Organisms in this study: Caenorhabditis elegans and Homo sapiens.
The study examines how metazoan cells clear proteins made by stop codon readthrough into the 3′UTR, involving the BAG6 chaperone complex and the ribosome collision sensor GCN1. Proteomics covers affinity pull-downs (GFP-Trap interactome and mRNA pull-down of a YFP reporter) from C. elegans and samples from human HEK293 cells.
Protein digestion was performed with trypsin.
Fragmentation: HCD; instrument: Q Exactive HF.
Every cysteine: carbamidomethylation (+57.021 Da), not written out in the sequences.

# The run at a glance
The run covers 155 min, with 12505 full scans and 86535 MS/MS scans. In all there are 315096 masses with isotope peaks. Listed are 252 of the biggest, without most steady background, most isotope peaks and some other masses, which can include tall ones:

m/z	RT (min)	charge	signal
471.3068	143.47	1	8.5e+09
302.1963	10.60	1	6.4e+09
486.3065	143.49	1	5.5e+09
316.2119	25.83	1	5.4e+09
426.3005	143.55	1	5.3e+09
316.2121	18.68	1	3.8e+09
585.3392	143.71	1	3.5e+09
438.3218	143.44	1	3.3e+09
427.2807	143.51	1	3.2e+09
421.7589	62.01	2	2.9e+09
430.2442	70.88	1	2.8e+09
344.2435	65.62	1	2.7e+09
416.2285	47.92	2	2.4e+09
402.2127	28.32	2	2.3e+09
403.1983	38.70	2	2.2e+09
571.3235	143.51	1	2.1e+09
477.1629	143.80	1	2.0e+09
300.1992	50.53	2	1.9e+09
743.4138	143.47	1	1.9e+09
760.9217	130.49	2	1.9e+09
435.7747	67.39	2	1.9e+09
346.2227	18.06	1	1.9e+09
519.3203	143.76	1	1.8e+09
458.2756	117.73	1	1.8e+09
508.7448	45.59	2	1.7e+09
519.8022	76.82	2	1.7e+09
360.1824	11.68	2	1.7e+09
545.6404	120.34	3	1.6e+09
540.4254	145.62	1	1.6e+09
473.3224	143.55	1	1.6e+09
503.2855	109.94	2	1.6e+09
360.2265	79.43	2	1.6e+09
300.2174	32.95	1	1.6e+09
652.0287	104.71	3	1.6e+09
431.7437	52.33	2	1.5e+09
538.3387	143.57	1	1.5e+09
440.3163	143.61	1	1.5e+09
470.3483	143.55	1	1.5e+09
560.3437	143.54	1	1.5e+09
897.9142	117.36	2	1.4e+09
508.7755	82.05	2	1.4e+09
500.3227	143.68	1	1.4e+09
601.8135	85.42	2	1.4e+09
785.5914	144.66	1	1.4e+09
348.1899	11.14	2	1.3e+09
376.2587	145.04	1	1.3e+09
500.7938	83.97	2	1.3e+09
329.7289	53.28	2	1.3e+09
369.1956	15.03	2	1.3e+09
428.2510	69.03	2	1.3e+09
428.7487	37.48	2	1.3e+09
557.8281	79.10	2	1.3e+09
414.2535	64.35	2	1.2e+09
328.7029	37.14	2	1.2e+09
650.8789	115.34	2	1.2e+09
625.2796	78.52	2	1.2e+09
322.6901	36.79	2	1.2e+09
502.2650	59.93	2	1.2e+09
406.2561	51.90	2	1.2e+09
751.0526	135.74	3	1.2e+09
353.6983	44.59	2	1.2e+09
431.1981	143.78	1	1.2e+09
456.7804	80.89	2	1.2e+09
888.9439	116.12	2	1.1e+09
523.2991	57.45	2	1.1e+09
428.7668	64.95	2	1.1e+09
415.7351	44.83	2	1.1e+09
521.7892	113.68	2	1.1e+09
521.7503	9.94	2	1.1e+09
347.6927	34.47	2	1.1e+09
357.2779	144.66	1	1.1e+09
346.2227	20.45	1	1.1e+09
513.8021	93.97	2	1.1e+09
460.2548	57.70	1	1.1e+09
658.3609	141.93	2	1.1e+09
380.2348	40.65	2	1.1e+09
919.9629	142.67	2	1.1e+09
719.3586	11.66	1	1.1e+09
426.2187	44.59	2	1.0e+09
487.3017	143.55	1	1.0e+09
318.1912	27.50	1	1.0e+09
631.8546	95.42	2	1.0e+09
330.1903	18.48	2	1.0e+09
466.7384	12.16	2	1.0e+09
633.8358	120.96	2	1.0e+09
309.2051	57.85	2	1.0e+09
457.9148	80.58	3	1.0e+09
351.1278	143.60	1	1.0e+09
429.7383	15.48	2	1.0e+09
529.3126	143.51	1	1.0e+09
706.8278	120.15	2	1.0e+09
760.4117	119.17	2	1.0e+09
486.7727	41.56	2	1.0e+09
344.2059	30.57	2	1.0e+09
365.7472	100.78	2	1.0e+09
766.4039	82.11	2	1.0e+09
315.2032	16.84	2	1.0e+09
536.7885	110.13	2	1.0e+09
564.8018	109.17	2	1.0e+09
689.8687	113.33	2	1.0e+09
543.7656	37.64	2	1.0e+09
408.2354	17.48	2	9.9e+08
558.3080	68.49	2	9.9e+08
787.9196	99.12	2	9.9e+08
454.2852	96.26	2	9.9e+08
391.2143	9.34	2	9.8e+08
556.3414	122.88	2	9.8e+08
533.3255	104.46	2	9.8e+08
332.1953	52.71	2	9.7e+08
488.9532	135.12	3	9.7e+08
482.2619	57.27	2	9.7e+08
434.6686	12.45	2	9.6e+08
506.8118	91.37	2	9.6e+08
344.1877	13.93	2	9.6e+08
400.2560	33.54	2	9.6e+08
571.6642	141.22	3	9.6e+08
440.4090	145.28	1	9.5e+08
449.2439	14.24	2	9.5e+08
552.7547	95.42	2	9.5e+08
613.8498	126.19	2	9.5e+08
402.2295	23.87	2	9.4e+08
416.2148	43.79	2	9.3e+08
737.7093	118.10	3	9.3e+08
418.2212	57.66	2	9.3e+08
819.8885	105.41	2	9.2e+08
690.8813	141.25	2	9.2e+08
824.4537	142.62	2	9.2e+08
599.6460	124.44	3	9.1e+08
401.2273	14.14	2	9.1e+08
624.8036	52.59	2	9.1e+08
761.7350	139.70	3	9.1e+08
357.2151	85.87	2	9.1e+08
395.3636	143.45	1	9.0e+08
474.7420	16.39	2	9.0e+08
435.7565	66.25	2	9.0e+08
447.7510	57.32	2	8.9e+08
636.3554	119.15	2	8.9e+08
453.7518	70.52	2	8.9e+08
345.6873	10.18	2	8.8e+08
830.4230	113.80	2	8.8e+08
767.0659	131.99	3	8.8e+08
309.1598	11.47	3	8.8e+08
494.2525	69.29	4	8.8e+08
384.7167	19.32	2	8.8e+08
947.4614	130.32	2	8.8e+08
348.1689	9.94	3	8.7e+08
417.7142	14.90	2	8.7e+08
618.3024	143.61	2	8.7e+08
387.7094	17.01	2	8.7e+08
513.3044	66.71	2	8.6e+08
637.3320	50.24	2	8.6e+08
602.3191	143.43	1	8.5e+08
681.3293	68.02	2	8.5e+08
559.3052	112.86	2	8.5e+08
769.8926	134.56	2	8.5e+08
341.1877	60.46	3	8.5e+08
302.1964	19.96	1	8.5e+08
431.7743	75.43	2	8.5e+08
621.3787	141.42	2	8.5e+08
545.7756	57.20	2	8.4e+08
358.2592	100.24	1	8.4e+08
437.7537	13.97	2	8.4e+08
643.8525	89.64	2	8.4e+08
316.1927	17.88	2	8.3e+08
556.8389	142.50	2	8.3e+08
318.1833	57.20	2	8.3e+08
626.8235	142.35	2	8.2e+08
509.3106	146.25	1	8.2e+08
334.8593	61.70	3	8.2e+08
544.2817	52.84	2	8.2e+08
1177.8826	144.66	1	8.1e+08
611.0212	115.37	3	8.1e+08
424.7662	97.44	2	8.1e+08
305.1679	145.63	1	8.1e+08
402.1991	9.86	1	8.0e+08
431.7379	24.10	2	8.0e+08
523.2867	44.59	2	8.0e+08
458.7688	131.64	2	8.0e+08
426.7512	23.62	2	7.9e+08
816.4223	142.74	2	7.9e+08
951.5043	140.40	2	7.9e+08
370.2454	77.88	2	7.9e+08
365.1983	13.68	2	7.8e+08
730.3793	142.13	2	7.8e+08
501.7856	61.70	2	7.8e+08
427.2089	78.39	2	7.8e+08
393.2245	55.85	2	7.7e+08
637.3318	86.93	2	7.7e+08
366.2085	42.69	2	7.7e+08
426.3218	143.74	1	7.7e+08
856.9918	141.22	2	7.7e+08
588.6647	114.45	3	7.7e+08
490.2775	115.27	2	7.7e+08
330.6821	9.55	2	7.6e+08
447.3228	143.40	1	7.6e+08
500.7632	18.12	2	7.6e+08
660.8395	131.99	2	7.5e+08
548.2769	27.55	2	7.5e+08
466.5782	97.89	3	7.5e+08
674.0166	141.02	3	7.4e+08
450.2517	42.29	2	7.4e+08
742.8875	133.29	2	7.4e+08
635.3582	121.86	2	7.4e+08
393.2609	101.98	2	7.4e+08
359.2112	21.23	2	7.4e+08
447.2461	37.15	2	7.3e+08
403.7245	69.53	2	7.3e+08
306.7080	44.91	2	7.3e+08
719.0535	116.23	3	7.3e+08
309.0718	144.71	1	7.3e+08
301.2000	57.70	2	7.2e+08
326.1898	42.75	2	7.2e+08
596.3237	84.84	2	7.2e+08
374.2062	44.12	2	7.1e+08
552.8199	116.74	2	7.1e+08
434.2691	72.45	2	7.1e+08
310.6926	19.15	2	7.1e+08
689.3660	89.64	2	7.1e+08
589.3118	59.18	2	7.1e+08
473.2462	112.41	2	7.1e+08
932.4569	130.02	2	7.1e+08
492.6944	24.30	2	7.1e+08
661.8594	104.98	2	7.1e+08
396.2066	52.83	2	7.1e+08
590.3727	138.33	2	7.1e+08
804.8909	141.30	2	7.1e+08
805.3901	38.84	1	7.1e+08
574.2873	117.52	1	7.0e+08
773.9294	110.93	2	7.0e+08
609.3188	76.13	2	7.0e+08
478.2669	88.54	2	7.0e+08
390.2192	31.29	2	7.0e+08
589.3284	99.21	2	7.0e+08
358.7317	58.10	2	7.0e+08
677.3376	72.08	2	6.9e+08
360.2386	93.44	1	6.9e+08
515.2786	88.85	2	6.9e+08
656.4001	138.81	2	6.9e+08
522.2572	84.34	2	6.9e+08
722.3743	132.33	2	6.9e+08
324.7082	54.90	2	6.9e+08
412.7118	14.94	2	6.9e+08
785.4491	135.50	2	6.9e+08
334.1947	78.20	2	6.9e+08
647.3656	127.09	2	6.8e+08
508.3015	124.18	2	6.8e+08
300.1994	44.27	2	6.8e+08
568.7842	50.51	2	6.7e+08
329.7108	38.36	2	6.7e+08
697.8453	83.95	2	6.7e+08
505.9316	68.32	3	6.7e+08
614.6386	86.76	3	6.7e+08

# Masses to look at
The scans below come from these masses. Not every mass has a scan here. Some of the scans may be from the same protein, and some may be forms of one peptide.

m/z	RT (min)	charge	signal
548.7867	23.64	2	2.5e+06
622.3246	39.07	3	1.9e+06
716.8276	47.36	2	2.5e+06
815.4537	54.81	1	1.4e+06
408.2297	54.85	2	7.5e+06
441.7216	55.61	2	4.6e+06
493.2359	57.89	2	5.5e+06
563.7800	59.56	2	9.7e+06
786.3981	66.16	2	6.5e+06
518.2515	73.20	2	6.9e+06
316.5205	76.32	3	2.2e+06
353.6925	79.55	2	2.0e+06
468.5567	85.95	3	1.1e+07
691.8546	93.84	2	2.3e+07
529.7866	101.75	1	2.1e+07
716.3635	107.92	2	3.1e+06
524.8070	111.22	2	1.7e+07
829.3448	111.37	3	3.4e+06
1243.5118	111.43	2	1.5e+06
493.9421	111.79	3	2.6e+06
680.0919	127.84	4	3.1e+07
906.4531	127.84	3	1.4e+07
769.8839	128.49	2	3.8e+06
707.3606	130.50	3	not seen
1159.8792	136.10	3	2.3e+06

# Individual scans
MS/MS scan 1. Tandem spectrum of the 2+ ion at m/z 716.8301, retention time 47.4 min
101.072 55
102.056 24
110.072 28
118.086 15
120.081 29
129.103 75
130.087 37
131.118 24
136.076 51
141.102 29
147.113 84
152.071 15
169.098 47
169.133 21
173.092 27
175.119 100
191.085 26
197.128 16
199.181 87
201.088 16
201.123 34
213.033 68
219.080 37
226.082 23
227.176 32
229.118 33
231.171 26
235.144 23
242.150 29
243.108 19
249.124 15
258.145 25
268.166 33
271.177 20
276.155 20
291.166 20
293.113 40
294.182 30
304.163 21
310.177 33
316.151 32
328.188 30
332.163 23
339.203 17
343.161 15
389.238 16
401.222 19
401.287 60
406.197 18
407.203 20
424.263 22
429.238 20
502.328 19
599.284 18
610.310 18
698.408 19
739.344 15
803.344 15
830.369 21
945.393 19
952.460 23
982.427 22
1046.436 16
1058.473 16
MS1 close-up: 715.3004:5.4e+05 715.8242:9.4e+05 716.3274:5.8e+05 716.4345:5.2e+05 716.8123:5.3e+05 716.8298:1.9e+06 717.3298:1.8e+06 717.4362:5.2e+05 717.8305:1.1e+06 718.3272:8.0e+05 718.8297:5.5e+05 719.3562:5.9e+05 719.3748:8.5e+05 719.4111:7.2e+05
Best hit: not identified

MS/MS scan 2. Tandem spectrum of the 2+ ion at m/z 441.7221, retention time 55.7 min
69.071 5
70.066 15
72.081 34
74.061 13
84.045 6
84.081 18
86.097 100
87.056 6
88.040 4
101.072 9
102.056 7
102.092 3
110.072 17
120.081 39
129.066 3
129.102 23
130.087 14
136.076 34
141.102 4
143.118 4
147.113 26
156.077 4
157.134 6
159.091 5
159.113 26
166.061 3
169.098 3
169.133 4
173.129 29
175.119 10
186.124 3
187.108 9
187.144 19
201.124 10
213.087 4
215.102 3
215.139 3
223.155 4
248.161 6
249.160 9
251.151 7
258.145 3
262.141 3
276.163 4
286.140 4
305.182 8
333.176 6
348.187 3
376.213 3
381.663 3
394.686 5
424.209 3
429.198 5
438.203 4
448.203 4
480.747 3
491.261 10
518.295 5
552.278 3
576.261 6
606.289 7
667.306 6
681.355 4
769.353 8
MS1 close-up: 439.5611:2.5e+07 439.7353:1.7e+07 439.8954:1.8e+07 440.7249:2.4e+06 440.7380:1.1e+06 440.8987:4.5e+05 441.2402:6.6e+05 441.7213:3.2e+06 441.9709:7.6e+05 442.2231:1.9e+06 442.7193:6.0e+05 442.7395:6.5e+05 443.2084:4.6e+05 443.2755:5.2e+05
Best hit: IYDWGTK, firm
Source protein: Uncharacterized protein R09E10.5 (R09E10.5, Q21874)
Marked peaks:
74.06  imm(T)
84.08  imm(K-NH3)
86.10  imm(L/I)
88.04  imm(D)
129.10  y1-H2O
130.09  y1-NH3
136.08  imm(Y)
147.11  y1
159.09  imm(W)
248.16  y2
249.16  a2
305.18  y3
491.26  y4
606.29  y5
769.35  y6

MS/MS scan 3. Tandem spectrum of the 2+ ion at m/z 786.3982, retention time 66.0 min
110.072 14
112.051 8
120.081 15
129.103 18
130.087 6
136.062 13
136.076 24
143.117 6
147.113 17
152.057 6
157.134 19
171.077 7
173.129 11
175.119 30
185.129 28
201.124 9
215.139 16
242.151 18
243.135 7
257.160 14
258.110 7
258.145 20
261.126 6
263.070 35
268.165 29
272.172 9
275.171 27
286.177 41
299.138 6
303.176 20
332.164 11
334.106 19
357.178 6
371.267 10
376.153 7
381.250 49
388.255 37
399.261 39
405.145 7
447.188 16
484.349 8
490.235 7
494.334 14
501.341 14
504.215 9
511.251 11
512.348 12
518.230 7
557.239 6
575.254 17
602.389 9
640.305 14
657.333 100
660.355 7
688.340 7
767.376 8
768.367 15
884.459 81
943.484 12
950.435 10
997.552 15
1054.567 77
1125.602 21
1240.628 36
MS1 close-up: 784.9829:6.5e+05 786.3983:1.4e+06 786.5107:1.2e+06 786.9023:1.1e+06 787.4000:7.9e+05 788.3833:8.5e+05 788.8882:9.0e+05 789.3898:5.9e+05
Best hit: ALM(+15.99)DAGIVQPQEQR, firm
Source protein: ALG-1 INteracting protein (ain-1, Q17740)
Marked peaks:
157.13  a2
175.12  y1
185.13  b2
242.15  internal AGI
258.11  internal QE
261.13  internal LM(+15.99)
263.07  internal M(+15.99)D
268.17  b3-CH4SO
303.18  y2
332.16  b3
334.11  internal M(+15.99)DA
357.18  internal DAGI
376.15  internal LM(+15.99)D
447.19  b4
490.24  a5
511.25  b6-CH4SO
518.23  b5
557.24  b6-H2O
575.25  b6
640.31  y5-NH3
657.33  y5
688.34  b7
767.38  y6-H2O
768.37  y6-NH3
884.46  y7
997.55  y8
1054.57  y9
1125.60  y10
1240.63  y11

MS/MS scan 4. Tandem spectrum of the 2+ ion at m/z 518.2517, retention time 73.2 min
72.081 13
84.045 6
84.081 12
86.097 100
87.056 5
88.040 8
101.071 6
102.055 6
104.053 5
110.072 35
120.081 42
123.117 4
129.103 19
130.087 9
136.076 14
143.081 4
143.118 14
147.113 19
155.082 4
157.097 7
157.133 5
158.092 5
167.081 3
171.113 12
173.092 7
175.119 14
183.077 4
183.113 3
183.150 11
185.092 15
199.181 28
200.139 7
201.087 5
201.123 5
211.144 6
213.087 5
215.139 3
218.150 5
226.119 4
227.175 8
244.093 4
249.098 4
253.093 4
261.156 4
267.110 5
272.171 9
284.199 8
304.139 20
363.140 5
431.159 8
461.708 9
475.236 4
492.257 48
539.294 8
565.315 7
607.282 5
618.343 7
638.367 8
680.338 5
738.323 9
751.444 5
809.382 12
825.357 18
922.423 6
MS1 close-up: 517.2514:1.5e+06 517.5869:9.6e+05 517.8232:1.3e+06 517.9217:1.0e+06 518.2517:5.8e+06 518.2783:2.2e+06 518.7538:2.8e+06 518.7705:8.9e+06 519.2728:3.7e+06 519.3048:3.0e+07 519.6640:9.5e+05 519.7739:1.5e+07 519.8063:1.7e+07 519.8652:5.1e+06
Best hit: LPSMDPYGR, firm
Source protein: UDP-glucuronosyltransferase (ugt-22, Q9U3Q6)
Marked peaks:
86.10  imm(L/I)
88.04  imm(D)
104.05  imm(M)
136.08  imm(Y)
158.09  y1-NH3
175.12  y1
183.15  a2
211.14  b2
431.16  internal PSMD
461.71  y8++
492.26  y4
607.28  y5
738.32  y6
825.36  y7

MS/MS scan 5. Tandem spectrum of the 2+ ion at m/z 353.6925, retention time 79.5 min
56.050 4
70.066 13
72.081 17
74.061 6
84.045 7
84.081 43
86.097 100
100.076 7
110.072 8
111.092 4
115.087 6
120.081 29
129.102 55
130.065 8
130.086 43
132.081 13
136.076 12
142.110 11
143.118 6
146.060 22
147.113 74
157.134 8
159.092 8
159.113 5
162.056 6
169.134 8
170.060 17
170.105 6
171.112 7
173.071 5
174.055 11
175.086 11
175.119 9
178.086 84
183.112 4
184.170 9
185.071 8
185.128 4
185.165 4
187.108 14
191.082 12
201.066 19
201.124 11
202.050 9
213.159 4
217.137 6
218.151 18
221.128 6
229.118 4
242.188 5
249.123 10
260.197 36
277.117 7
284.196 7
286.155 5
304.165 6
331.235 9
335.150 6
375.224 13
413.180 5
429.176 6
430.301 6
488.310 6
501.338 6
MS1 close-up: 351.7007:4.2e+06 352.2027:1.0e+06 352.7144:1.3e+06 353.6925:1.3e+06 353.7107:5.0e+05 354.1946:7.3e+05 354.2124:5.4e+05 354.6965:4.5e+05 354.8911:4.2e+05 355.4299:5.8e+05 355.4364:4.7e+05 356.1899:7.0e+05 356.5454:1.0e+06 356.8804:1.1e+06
Best hit: unknown

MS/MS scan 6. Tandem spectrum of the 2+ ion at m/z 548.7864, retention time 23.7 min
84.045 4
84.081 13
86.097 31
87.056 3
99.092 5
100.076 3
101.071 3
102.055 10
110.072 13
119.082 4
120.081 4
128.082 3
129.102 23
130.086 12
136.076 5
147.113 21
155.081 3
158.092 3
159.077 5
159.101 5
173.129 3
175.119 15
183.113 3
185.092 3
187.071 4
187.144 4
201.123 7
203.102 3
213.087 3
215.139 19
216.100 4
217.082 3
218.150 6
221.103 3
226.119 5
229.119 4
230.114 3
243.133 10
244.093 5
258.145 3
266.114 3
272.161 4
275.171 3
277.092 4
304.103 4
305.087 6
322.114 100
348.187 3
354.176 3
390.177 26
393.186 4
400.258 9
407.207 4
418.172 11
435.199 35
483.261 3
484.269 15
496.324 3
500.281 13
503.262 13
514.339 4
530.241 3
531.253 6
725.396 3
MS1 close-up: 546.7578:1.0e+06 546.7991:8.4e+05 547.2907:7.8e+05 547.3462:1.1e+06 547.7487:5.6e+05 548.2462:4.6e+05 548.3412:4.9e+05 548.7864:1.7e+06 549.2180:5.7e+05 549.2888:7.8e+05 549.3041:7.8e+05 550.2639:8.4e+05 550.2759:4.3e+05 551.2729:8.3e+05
Best hit: LEEGPAPQQK, firm
Source protein: Large ribosomal subunit protein uL22m (mrpl-22, Q9XX18)
Marked peaks:
84.05  imm(E-H2O)
84.08  imm(K-NH3)
86.10  imm(L/I)
101.07  imm(Q)
102.06  imm(E)
129.10  y1-H2O
130.09  y1-NH3
147.11  y1
215.14  a2
226.12  internal GPA
243.13  b2
258.15  y2-NH3
275.17  y2
354.18  internal PQQ
483.26  y4-NH3
500.28  y4
725.40  y7

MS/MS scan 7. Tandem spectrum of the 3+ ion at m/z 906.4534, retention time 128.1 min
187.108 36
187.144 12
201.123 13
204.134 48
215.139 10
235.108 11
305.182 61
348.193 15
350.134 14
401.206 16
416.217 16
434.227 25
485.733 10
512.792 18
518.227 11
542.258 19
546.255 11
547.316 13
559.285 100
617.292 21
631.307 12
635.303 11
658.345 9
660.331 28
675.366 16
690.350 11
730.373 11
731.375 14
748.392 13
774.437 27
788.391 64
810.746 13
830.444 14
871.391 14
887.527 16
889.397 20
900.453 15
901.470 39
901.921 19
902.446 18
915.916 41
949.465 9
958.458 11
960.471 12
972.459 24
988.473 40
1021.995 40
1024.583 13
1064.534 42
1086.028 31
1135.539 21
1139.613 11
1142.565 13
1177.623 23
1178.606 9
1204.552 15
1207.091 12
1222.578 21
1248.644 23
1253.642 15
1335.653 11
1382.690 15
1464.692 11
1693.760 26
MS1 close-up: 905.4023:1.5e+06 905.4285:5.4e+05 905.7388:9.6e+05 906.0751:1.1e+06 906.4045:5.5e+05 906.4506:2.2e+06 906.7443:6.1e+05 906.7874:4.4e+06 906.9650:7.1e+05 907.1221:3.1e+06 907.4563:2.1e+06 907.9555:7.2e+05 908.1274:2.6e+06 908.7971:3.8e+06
Best hit: TADGRDVSSVFSIENDHLVQIETGK, firm
Source protein: Fatty acid-binding protein homolog 9 (lbp-9, Q965W1)
Marked peaks:
187.11  y2-NH3
201.12  internal SI
204.13  y2
235.11  internal FS
305.18  y3
348.19  internal FSI
401.21  internal IETG
416.22  y4-H2O
434.23  y4
485.73  b10-H2O++
512.79  y9++
547.32  y5
658.35  y6-NH3
675.37  y6
748.39  y13++
774.44  y7
810.75  y22+++
871.39  b9-H2O
887.53  y8
889.40  b9
900.45  precursor-H2O+++
915.92  b17++
960.47  a10
972.46  b18++
988.47  b10
1022.00  b19++
1024.58  y9
1086.03  b20++
1135.54  b11
1139.61  y10
1142.57  b21++
1178.61  y21-NH3++
1204.55  b12-H2O
1207.09  b22++
1222.58  b12
1253.64  y11
1335.65  b13
1382.69  y12
1464.69  b14
1693.76  b16

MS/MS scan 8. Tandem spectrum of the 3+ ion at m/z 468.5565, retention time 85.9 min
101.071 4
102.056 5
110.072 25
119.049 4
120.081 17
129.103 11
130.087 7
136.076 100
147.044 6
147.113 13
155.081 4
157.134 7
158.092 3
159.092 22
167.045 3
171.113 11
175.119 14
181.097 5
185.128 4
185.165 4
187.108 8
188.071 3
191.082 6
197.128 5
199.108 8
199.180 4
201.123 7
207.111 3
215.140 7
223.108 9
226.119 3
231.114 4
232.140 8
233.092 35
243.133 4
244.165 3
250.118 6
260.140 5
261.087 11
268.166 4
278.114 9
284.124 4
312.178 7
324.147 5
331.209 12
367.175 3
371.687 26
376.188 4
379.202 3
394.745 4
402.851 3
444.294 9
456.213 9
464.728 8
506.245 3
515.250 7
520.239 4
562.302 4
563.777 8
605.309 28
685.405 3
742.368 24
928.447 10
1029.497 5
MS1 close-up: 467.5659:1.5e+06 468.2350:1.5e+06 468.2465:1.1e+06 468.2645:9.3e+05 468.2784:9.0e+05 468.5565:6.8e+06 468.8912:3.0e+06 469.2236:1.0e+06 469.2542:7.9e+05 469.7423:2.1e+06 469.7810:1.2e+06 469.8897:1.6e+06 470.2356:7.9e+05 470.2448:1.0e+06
Best hit: unassigned

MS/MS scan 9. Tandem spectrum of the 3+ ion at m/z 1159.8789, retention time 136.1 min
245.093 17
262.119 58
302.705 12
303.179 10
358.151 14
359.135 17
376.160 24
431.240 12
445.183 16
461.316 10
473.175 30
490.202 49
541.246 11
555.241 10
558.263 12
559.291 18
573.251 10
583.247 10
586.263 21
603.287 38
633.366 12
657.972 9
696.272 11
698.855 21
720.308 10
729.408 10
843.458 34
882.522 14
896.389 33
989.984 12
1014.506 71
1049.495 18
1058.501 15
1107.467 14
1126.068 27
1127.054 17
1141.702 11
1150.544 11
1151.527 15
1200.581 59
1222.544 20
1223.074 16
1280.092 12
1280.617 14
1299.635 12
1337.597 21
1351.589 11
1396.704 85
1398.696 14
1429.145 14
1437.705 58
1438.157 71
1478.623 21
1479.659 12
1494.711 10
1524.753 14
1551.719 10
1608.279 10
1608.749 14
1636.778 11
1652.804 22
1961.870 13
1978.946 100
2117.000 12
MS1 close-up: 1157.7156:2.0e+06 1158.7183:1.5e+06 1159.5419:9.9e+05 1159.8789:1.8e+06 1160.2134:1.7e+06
Best hit: NFNNISIDDAAWHPNDQQPVWGNNGLQQQR selected as M+1, firm
Source protein: ALG-1 INteracting protein (ain-1, Q17740)
Marked peaks:
245.09  b2-NH3
262.12  b2
303.18  y2
358.15  b3-H2O
359.14  b3-NH3
376.16  b3
431.24  y3
473.18  b4-NH3
490.20  b4
559.29  y4
583.25  internal PNDQQ
586.26  b5-NH3
603.29  b5
698.86  y12++
729.41  y6
843.46  y7
989.98  y17++
1014.51  y9
1049.50  y18-H2O++
1058.50  y18++
1151.53  y19++
1200.58  y10
1223.07  b21-H2O++
1280.09  y22++
1299.64  y11
1337.60  y23++
1396.70  y12
1429.15  y25-NH3++
1524.75  y13
1608.28  y28++
1652.80  y14
1978.95  y17

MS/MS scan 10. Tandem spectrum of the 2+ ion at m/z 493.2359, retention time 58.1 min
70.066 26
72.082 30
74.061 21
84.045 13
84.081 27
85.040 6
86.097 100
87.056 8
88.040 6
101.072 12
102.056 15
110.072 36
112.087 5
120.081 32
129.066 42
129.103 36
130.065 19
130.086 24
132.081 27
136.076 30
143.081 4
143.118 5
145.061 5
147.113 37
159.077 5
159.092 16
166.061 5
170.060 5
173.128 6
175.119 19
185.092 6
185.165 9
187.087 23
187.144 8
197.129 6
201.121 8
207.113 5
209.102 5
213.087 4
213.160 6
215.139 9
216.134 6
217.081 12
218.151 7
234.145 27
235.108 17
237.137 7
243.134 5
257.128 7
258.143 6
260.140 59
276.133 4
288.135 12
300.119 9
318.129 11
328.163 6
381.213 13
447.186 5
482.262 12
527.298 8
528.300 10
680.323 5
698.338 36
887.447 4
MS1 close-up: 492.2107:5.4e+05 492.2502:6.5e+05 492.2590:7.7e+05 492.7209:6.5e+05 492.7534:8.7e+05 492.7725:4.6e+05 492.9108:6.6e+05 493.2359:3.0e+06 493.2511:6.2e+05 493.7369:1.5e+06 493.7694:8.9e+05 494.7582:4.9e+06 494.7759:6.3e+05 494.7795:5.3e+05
Best hit: TWSETFSK, firm
Source protein: Sensitive to high expression protein 9, mitochondrial (C01H6.8, A5JYT3)
Marked peaks:
74.06  a1
84.05  imm(E-H2O)
84.08  imm(K-NH3)
102.06  imm(E)
120.08  imm(F)
129.10  y1-H2O
130.09  y1-NH3
147.11  y1
159.09  imm(W)
216.13  y2-H2O
234.15  y2
260.14  a2
288.14  b2
300.12  internal SET-H2O
318.13  internal SET
381.21  y3
482.26  y4
680.32  y6-H2O
698.34  y6

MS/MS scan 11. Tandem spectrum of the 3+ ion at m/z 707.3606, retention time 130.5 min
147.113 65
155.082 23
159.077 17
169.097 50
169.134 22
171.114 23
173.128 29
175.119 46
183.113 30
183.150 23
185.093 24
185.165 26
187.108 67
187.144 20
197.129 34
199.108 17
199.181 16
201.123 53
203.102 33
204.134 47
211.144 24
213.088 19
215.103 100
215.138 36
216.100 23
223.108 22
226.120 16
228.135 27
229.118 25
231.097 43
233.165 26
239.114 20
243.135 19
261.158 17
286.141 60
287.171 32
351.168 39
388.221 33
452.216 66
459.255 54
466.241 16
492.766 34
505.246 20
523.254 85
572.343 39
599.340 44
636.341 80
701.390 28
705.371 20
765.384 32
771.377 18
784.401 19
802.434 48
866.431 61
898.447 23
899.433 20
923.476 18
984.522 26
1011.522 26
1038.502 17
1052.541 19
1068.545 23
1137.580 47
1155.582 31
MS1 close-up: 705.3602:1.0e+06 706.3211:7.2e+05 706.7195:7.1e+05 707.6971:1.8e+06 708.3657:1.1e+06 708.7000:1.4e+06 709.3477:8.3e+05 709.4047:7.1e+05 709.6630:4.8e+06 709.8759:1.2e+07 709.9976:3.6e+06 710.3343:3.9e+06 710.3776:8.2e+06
Best hit: VDAFITHGGLGSVTELATM(+15.99)GK, firm
Source protein: a variant or close relative of UDP-glucuronosyltransferase (ugt-22, Q9U3Q6)
Marked peaks:
147.11  y1
171.11  internal GL
173.13  internal VT-CO
183.11  internal VT-H2O
187.11  a2
187.14  internal IT-CO
197.13  internal IT-H2O
201.12  internal VT
203.10  internal TE-CO
204.13  y2
213.09  internal TE-H2O
215.10  b2
215.14  internal IT
228.14  internal GGL
231.10  internal TE
233.17  internal FI-CO
239.11  internal TH
243.14  internal EL
261.16  internal FI
286.14  b3
287.17  y3-CH4SO
351.17  y3
388.22  y4-CH4SO
452.22  y4
459.26  y5-CH4SO
505.25  y5-H2O
523.25  y5
572.34  y6-CH4SO
636.34  y6
765.38  y7
784.40  b7
802.43  y8-CH4SO
866.43  y8
898.45  b9
1011.52  b10
1052.54  y10
1068.55  b11
1137.58  b12-H2O
1155.58  b12

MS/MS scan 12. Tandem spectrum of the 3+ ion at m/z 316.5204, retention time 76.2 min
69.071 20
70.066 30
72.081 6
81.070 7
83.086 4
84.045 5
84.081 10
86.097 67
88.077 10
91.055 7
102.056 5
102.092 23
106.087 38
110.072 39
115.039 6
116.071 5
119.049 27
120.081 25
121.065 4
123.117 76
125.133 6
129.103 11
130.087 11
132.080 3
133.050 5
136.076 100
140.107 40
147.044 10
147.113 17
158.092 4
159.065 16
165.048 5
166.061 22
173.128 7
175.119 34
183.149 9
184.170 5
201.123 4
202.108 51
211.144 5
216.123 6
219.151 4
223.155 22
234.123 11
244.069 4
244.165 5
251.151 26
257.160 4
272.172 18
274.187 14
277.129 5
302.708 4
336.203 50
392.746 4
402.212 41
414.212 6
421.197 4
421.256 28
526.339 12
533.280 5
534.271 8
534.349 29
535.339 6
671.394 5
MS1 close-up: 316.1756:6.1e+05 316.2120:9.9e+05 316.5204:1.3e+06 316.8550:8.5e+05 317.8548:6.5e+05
Best hit: YIHIFVR, firm
Source protein: Large ribosomal subunit protein uL22m (mrpl-22, Q9XX18)
Marked peaks:
72.08  imm(V)
86.10  imm(L/I)
110.07  imm(H)
120.08  imm(F)
136.08  imm(Y)
158.09  y1-NH3
175.12  y1
257.16  y2-NH3
274.19  y2
336.20  y5++
392.75  y6++
414.21  b3
421.26  y3
671.39  y5

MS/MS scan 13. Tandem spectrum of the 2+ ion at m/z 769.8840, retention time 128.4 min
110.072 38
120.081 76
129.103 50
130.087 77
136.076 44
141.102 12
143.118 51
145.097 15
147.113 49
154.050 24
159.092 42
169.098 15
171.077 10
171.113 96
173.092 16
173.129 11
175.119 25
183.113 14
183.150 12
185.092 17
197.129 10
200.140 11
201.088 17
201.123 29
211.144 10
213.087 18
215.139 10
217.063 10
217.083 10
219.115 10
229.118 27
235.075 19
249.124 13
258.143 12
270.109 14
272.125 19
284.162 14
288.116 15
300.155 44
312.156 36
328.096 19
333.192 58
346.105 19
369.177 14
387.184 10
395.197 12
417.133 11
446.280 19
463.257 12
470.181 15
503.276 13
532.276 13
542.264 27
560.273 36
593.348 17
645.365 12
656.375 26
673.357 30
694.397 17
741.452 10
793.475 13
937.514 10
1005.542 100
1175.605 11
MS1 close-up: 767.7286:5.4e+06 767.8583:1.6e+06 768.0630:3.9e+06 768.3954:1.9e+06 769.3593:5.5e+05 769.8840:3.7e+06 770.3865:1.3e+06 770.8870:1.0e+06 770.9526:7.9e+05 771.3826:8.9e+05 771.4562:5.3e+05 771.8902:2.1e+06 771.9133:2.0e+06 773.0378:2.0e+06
Best hit: VAESM(+15.99)PDVTFIWK, firm
Source protein: UDP-glucuronosyltransferase (ugt-22, Q9U3Q6)
Marked peaks:
120.08  imm(F)
129.10  y1-H2O
130.09  y1-NH3
143.12  a2
147.11  y1
159.09  imm(W)
171.11  b2
173.09  internal AE-CO
173.13  internal VT-CO
183.11  internal VT-H2O
185.09  internal PD-CO
201.09  internal AE
201.12  internal VT
213.09  internal PD
217.06  internal SM(+15.99)-H2O
217.08  internal ES
235.08  internal SM(+15.99)
249.12  internal TF
300.16  b3
312.16  internal PDV
333.19  y2
369.18  b4-H2O
387.18  b4
446.28  y3
503.28  y8++
560.27  internal PDVTF
593.35  y4
673.36  internal PDVTFI
694.40  y5
793.48  y6
1005.54  y8
1175.61  y10-CH4SO

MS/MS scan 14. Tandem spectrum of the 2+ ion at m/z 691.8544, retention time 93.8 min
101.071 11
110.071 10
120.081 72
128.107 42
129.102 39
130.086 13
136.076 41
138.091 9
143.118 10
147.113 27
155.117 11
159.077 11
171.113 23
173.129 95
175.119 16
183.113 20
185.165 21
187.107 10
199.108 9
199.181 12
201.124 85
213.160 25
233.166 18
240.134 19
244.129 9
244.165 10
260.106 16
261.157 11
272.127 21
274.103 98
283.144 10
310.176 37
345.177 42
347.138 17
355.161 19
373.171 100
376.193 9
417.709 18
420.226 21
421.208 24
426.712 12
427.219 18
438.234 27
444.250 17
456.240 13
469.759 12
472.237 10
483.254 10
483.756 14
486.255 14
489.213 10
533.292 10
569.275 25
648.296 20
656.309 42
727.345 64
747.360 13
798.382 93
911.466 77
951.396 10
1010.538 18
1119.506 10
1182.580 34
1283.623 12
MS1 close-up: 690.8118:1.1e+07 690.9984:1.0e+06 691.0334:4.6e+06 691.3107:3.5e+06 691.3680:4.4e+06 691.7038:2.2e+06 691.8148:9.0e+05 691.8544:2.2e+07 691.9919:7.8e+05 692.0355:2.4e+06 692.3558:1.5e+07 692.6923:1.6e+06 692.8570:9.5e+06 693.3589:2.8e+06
Best hit: no confident match

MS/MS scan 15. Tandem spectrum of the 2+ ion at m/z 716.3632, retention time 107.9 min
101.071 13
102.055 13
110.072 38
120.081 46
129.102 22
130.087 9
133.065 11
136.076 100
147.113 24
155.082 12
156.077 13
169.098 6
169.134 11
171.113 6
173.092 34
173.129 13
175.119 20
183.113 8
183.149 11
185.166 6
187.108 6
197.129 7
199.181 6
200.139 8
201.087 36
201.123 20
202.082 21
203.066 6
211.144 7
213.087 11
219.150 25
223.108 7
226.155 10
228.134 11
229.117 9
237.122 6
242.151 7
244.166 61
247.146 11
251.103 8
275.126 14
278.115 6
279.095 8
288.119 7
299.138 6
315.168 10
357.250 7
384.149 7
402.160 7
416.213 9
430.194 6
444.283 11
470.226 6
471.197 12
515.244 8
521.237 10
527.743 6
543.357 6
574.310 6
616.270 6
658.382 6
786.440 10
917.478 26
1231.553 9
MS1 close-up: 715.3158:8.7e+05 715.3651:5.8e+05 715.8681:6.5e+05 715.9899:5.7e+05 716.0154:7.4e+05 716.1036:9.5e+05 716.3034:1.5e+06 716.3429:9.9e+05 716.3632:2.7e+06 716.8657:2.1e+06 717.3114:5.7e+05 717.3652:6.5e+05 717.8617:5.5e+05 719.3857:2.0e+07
Best hit: AESNIMQDVSLPK, firm
Source protein: Protein FAM91A1 (CELE_F33H2.2, O62219)
Marked peaks:
101.07  imm(Q)
102.06  imm(E)
129.10  y1-H2O
130.09  y1-NH3
147.11  y1
173.09  a2
201.09  b2
226.16  y2-H2O
244.17  y2
288.12  b3
315.17  internal SNI
357.25  y3
384.15  b4-H2O
402.16  b4
430.19  internal QDVS
444.28  y4
515.24  b5
543.36  y5
658.38  y6
786.44  y7
917.48  y8

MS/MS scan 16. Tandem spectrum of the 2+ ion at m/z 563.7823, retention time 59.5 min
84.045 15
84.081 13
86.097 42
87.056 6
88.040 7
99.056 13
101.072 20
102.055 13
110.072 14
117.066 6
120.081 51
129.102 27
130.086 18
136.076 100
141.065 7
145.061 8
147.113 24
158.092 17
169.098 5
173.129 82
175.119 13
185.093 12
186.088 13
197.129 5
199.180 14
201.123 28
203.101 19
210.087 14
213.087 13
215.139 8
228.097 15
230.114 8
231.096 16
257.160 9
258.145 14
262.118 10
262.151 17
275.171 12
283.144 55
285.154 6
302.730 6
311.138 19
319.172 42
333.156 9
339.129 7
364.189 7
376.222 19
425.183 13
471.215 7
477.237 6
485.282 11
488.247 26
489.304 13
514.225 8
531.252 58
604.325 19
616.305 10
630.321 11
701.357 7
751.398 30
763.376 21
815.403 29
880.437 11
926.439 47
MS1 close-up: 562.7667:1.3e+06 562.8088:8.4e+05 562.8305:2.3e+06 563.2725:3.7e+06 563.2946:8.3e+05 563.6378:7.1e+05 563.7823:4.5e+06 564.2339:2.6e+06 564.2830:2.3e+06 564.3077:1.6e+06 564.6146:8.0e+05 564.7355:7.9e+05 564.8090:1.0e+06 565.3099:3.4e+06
Best hit: TVYFQPESR, good
Source protein: Uncharacterized protein R09E10.5 (R09E10.5, Q21874)
Marked peaks:
84.05  imm(E-H2O)
101.07  imm(Q)
102.06  imm(E)
120.08  imm(F)
136.08  imm(Y)
158.09  y1-NH3
173.13  a2
175.12  y1
201.12  b2
262.15  y2
364.19  b3
471.22  y4-NH3
488.25  y4
616.31  y5
763.38  y6
926.44  y7

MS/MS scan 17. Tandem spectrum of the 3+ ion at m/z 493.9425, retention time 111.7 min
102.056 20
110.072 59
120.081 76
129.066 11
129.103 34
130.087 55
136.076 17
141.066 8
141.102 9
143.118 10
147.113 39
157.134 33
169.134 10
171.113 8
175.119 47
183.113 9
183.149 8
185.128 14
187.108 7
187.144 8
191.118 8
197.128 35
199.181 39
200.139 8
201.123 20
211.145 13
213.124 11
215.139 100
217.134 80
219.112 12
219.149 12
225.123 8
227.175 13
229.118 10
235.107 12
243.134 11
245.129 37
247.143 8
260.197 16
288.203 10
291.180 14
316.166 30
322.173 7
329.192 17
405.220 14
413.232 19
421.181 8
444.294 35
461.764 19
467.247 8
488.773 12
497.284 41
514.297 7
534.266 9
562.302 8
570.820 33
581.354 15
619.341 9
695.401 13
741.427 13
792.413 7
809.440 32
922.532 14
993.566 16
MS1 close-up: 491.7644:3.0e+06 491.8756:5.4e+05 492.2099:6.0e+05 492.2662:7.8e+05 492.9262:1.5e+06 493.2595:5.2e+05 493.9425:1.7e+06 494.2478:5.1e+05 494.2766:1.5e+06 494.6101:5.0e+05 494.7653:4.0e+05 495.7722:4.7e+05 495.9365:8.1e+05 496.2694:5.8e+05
Best hit: ELPFAINNHGVLR, firm
Source protein: Calsyntenin-1 (casy-1, G5ED46)
Marked peaks:
102.06  a1
110.07  imm(H)
120.08  imm(F)
157.13  internal AI-CO
175.12  y1
183.15  internal LP-CO
185.13  internal AI
191.12  internal FA-CO
211.15  internal LP
215.14  a2
217.13  internal PF-CO
219.11  internal FA
225.12  b2-H2O
243.13  b2
245.13  internal PF
288.20  y2
291.18  y5++
316.17  internal PFA
322.17  b3-H2O
405.22  y7++
413.23  y11+++
444.29  y4
461.76  y8++
488.77  y9-NH3++
497.28  y9++
562.30  y10-NH3++
570.82  y10++
581.35  y5
619.34  y11++
695.40  y6
792.41  y7-NH3
809.44  y7
922.53  y8
993.57  y9

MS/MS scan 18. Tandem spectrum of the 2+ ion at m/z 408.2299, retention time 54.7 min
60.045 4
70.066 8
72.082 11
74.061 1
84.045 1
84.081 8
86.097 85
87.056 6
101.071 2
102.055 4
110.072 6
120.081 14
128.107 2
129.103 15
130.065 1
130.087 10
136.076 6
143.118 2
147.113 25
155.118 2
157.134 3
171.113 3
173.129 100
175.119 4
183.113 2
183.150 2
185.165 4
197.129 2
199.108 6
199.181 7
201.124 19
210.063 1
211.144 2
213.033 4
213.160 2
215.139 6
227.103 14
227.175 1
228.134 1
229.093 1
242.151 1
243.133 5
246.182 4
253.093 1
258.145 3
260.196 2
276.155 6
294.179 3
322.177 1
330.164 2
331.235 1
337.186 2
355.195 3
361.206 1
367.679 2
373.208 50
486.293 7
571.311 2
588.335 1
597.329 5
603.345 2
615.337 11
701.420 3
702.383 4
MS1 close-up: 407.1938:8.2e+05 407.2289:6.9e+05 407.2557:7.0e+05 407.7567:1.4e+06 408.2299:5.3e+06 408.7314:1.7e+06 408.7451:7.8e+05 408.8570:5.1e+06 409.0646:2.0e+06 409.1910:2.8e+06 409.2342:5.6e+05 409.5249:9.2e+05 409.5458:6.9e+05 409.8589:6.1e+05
Best hit: SLELPEK, firm
Source protein: UDP-glucuronosyltransferase (ugt-22, Q9U3Q6)
Marked peaks:
60.05  a1
70.07  imm(P)
84.05  imm(E-H2O)
84.08  imm(K-NH3)
86.10  imm(L/I)
102.06  imm(E)
129.10  y1-H2O
130.09  y1-NH3
147.11  y1
173.13  a2
183.11  b2-H2O
183.15  internal LP-CO
199.11  internal PE-CO
201.12  b2
211.14  internal LP
215.14  internal LE-CO
227.10  internal PE
243.13  internal LE
258.15  y2-H2O
276.16  y2
330.16  b3
355.20  y3-H2O
373.21  y3
486.29  y4
597.33  y5-H2O
615.34  y5

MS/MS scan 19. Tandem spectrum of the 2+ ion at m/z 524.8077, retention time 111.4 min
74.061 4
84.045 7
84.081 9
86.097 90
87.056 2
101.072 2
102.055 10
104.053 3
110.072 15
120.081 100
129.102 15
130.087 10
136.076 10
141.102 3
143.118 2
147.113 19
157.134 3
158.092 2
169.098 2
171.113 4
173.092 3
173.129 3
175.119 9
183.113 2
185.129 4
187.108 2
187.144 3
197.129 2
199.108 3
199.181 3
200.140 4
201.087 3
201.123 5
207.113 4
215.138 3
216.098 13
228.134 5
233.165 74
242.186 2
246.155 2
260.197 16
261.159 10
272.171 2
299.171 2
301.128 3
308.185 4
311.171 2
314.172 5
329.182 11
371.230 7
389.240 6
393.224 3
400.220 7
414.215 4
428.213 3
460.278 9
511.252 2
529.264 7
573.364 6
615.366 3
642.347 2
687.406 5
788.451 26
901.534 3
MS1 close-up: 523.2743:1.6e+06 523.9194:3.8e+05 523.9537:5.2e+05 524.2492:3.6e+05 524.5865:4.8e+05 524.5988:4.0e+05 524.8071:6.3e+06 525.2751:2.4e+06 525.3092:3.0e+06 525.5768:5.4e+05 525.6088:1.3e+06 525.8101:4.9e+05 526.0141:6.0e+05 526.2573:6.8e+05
Best hit: FITNLAELK, firm
Source protein: Sensitive to high expression protein 9, mitochondrial (C01H6.8, A5JYT3)
Marked peaks:
74.06  imm(T)
84.05  imm(E-H2O)
84.08  imm(K-NH3)
86.10  imm(L/I)
87.06  imm(N)
102.06  imm(E)
120.08  imm(F)
129.10  y1-H2O
130.09  y1-NH3
147.11  y1
157.13  internal LA-CO
173.09  internal AE-CO
185.13  internal LA
187.14  internal IT-CO
197.13  internal IT-H2O
200.14  internal NL-CO
201.09  internal AE
215.14  internal IT
216.10  internal TN
228.13  internal NL
233.17  a2
242.19  y2-H2O
260.20  y2
261.16  b2
299.17  internal NLA
311.17  internal ITN-H2O
314.17  internal LAE
329.18  internal ITN
371.23  y3-H2O
389.24  y3
400.22  internal TNLA
428.21  internal NLAE
460.28  y4
573.36  y5
687.41  y6
788.45  y7
901.53  y8

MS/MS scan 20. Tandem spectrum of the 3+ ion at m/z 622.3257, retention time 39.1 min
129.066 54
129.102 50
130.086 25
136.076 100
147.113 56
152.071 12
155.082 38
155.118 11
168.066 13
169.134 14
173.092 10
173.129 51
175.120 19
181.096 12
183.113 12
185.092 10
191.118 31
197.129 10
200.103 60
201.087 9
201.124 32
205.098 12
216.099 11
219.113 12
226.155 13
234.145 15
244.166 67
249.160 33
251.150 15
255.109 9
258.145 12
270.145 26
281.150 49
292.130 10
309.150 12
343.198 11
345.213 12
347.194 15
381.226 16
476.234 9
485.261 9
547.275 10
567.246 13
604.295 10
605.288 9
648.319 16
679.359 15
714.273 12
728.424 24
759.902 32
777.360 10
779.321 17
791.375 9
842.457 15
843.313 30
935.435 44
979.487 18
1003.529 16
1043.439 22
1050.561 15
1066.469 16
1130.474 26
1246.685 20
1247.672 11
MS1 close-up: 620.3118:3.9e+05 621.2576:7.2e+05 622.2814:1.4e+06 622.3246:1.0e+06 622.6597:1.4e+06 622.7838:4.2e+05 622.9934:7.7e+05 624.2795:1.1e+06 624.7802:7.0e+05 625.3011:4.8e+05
Best hit: GAAFGSQPVAHNPHLHPK, firm
Source protein: COP9 signalosome complex subunit 3 (csn-3, Q9N425)
Marked peaks:
129.07  b2
129.10  y1-H2O
130.09  y1-NH3
147.11  y1
191.12  y3++
200.10  b3
226.16  y2-H2O
244.17  y2
292.13  internal FGS
381.23  y3
485.26  internal PHLH
679.36  y12-NH3++
728.42  y6
759.90  y14++
842.46  y7
1050.56  y9
1246.69  y11

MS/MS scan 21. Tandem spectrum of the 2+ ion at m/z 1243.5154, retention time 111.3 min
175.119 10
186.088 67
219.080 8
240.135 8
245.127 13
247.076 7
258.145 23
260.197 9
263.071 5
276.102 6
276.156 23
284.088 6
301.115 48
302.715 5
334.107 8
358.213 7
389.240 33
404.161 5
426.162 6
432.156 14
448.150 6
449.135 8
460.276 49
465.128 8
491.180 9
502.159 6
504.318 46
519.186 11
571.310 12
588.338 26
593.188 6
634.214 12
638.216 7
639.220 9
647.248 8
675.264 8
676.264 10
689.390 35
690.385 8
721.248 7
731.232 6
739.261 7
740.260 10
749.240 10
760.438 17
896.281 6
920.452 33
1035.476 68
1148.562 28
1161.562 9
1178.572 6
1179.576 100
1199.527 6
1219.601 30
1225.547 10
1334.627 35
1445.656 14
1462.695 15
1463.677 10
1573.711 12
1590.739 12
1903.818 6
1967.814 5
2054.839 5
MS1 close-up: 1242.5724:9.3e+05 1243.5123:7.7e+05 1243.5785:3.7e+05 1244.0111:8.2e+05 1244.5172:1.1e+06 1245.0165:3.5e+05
Best hit: NADMSDDM(+15.99)QQDAIDCATQALEK, firm
Source protein: Dynein light chain 1, cytoplasmic (dlc-1, Q22799)
Marked peaks:
186.09  b2
219.08  internal MS
247.08  internal DM
258.15  y2-H2O
263.07  internal DM(+15.99)
276.10  internal M(+15.99)Q
276.16  y2
284.09  b3-NH3
301.12  b3
334.11  internal DMS
389.24  y3
404.16  a4
432.16  b4
448.15  internal DCAT
449.14  internal DMSD
460.28  y4
465.13  internal SDDM(+15.99)
502.16  b5-NH3
519.19  b5
571.31  y5-NH3
588.34  y5
634.21  b6
689.39  y6
721.25  a7
731.23  b7-H2O
749.24  b7
896.28  b8
920.45  y8
1035.48  y9
1148.56  y10
1219.60  y11
1334.63  y12
1445.66  y13-NH3
1462.70  y13
1573.71  y14-NH3
1590.74  y14

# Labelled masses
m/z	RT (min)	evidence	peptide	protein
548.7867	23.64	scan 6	LEEGPAPQQK	mrpl-22
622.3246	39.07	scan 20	GAAFGSQPVAHNPHLHPK	csn-3
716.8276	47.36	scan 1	no label	-
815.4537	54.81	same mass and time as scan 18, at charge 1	SLELPEK	ugt-22
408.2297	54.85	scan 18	SLELPEK	ugt-22
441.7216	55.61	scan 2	IYDWGTK	R09E10.5
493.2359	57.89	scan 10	TWSETFSK	C01H6.8
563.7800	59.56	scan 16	TVYFQPESR	R09E10.5
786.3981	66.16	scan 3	ALM(+15.99)DAGIVQPQEQR	ain-1
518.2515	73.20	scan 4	LPSMDPYGR	ugt-22
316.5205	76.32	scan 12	YIHIFVR	mrpl-22
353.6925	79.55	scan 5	no label	-
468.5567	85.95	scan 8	no label	-
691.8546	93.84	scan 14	no label	-
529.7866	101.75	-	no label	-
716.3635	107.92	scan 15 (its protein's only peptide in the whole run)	AESNIMQDVSLPK	Protein FAM91A1 (O62219) (rests on one peptide)
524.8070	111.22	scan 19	FITNLAELK	C01H6.8
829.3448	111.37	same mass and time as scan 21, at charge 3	NADMSDDM(+15.99)QQDAIDCATQALEK	dlc-1
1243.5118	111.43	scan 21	NADMSDDM(+15.99)QQDAIDCATQALEK	dlc-1
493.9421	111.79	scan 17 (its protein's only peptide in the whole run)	ELPFAINNHGVLR	casy-1 (rests on one peptide)
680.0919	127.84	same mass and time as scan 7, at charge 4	TADGRDVSSVFSIENDHLVQIETGK	lbp-9
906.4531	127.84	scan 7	TADGRDVSSVFSIENDHLVQIETGK	lbp-9
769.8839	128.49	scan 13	VAESM(+15.99)PDVTFIWK	ugt-22
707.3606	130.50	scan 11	VDAFITHGGLGSVTELATM(+15.99)GK	a variant or close relative of ugt-22
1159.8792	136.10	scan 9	NFNNISIDDAAWHPNDQQPVWGNNGLQQQR selected as M+1	ain-1

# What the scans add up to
- Scans 2 and 16: 2 peptides of Uncharacterized protein R09E10.5 (R09E10.5, Q21874). These scans cover residues 427-442 of its 1437 residues.
- Scans 3 and 9: 2 peptides of ALG-1 INteracting protein (ain-1, Q17740). These scans cover residues 7-36 and 614-627 of its 641 residues.
- Scans 4, 11, 13 and 18: 4 peptides of UDP-glucuronosyltransferase (ugt-22, Q9U3Q6) or of its close relatives.
- Scans 6 and 12: 2 peptides of Large ribosomal subunit protein uL22m (mrpl-22, Q9XX18). These scans cover residues 216-232 of its 260 residues.
- Scans 10 and 19: 2 peptides of Sensitive to high expression protein 9, mitochondrial (C01H6.8, A5JYT3). These scans cover residues 39-47 and 113-120 of its 201 residues.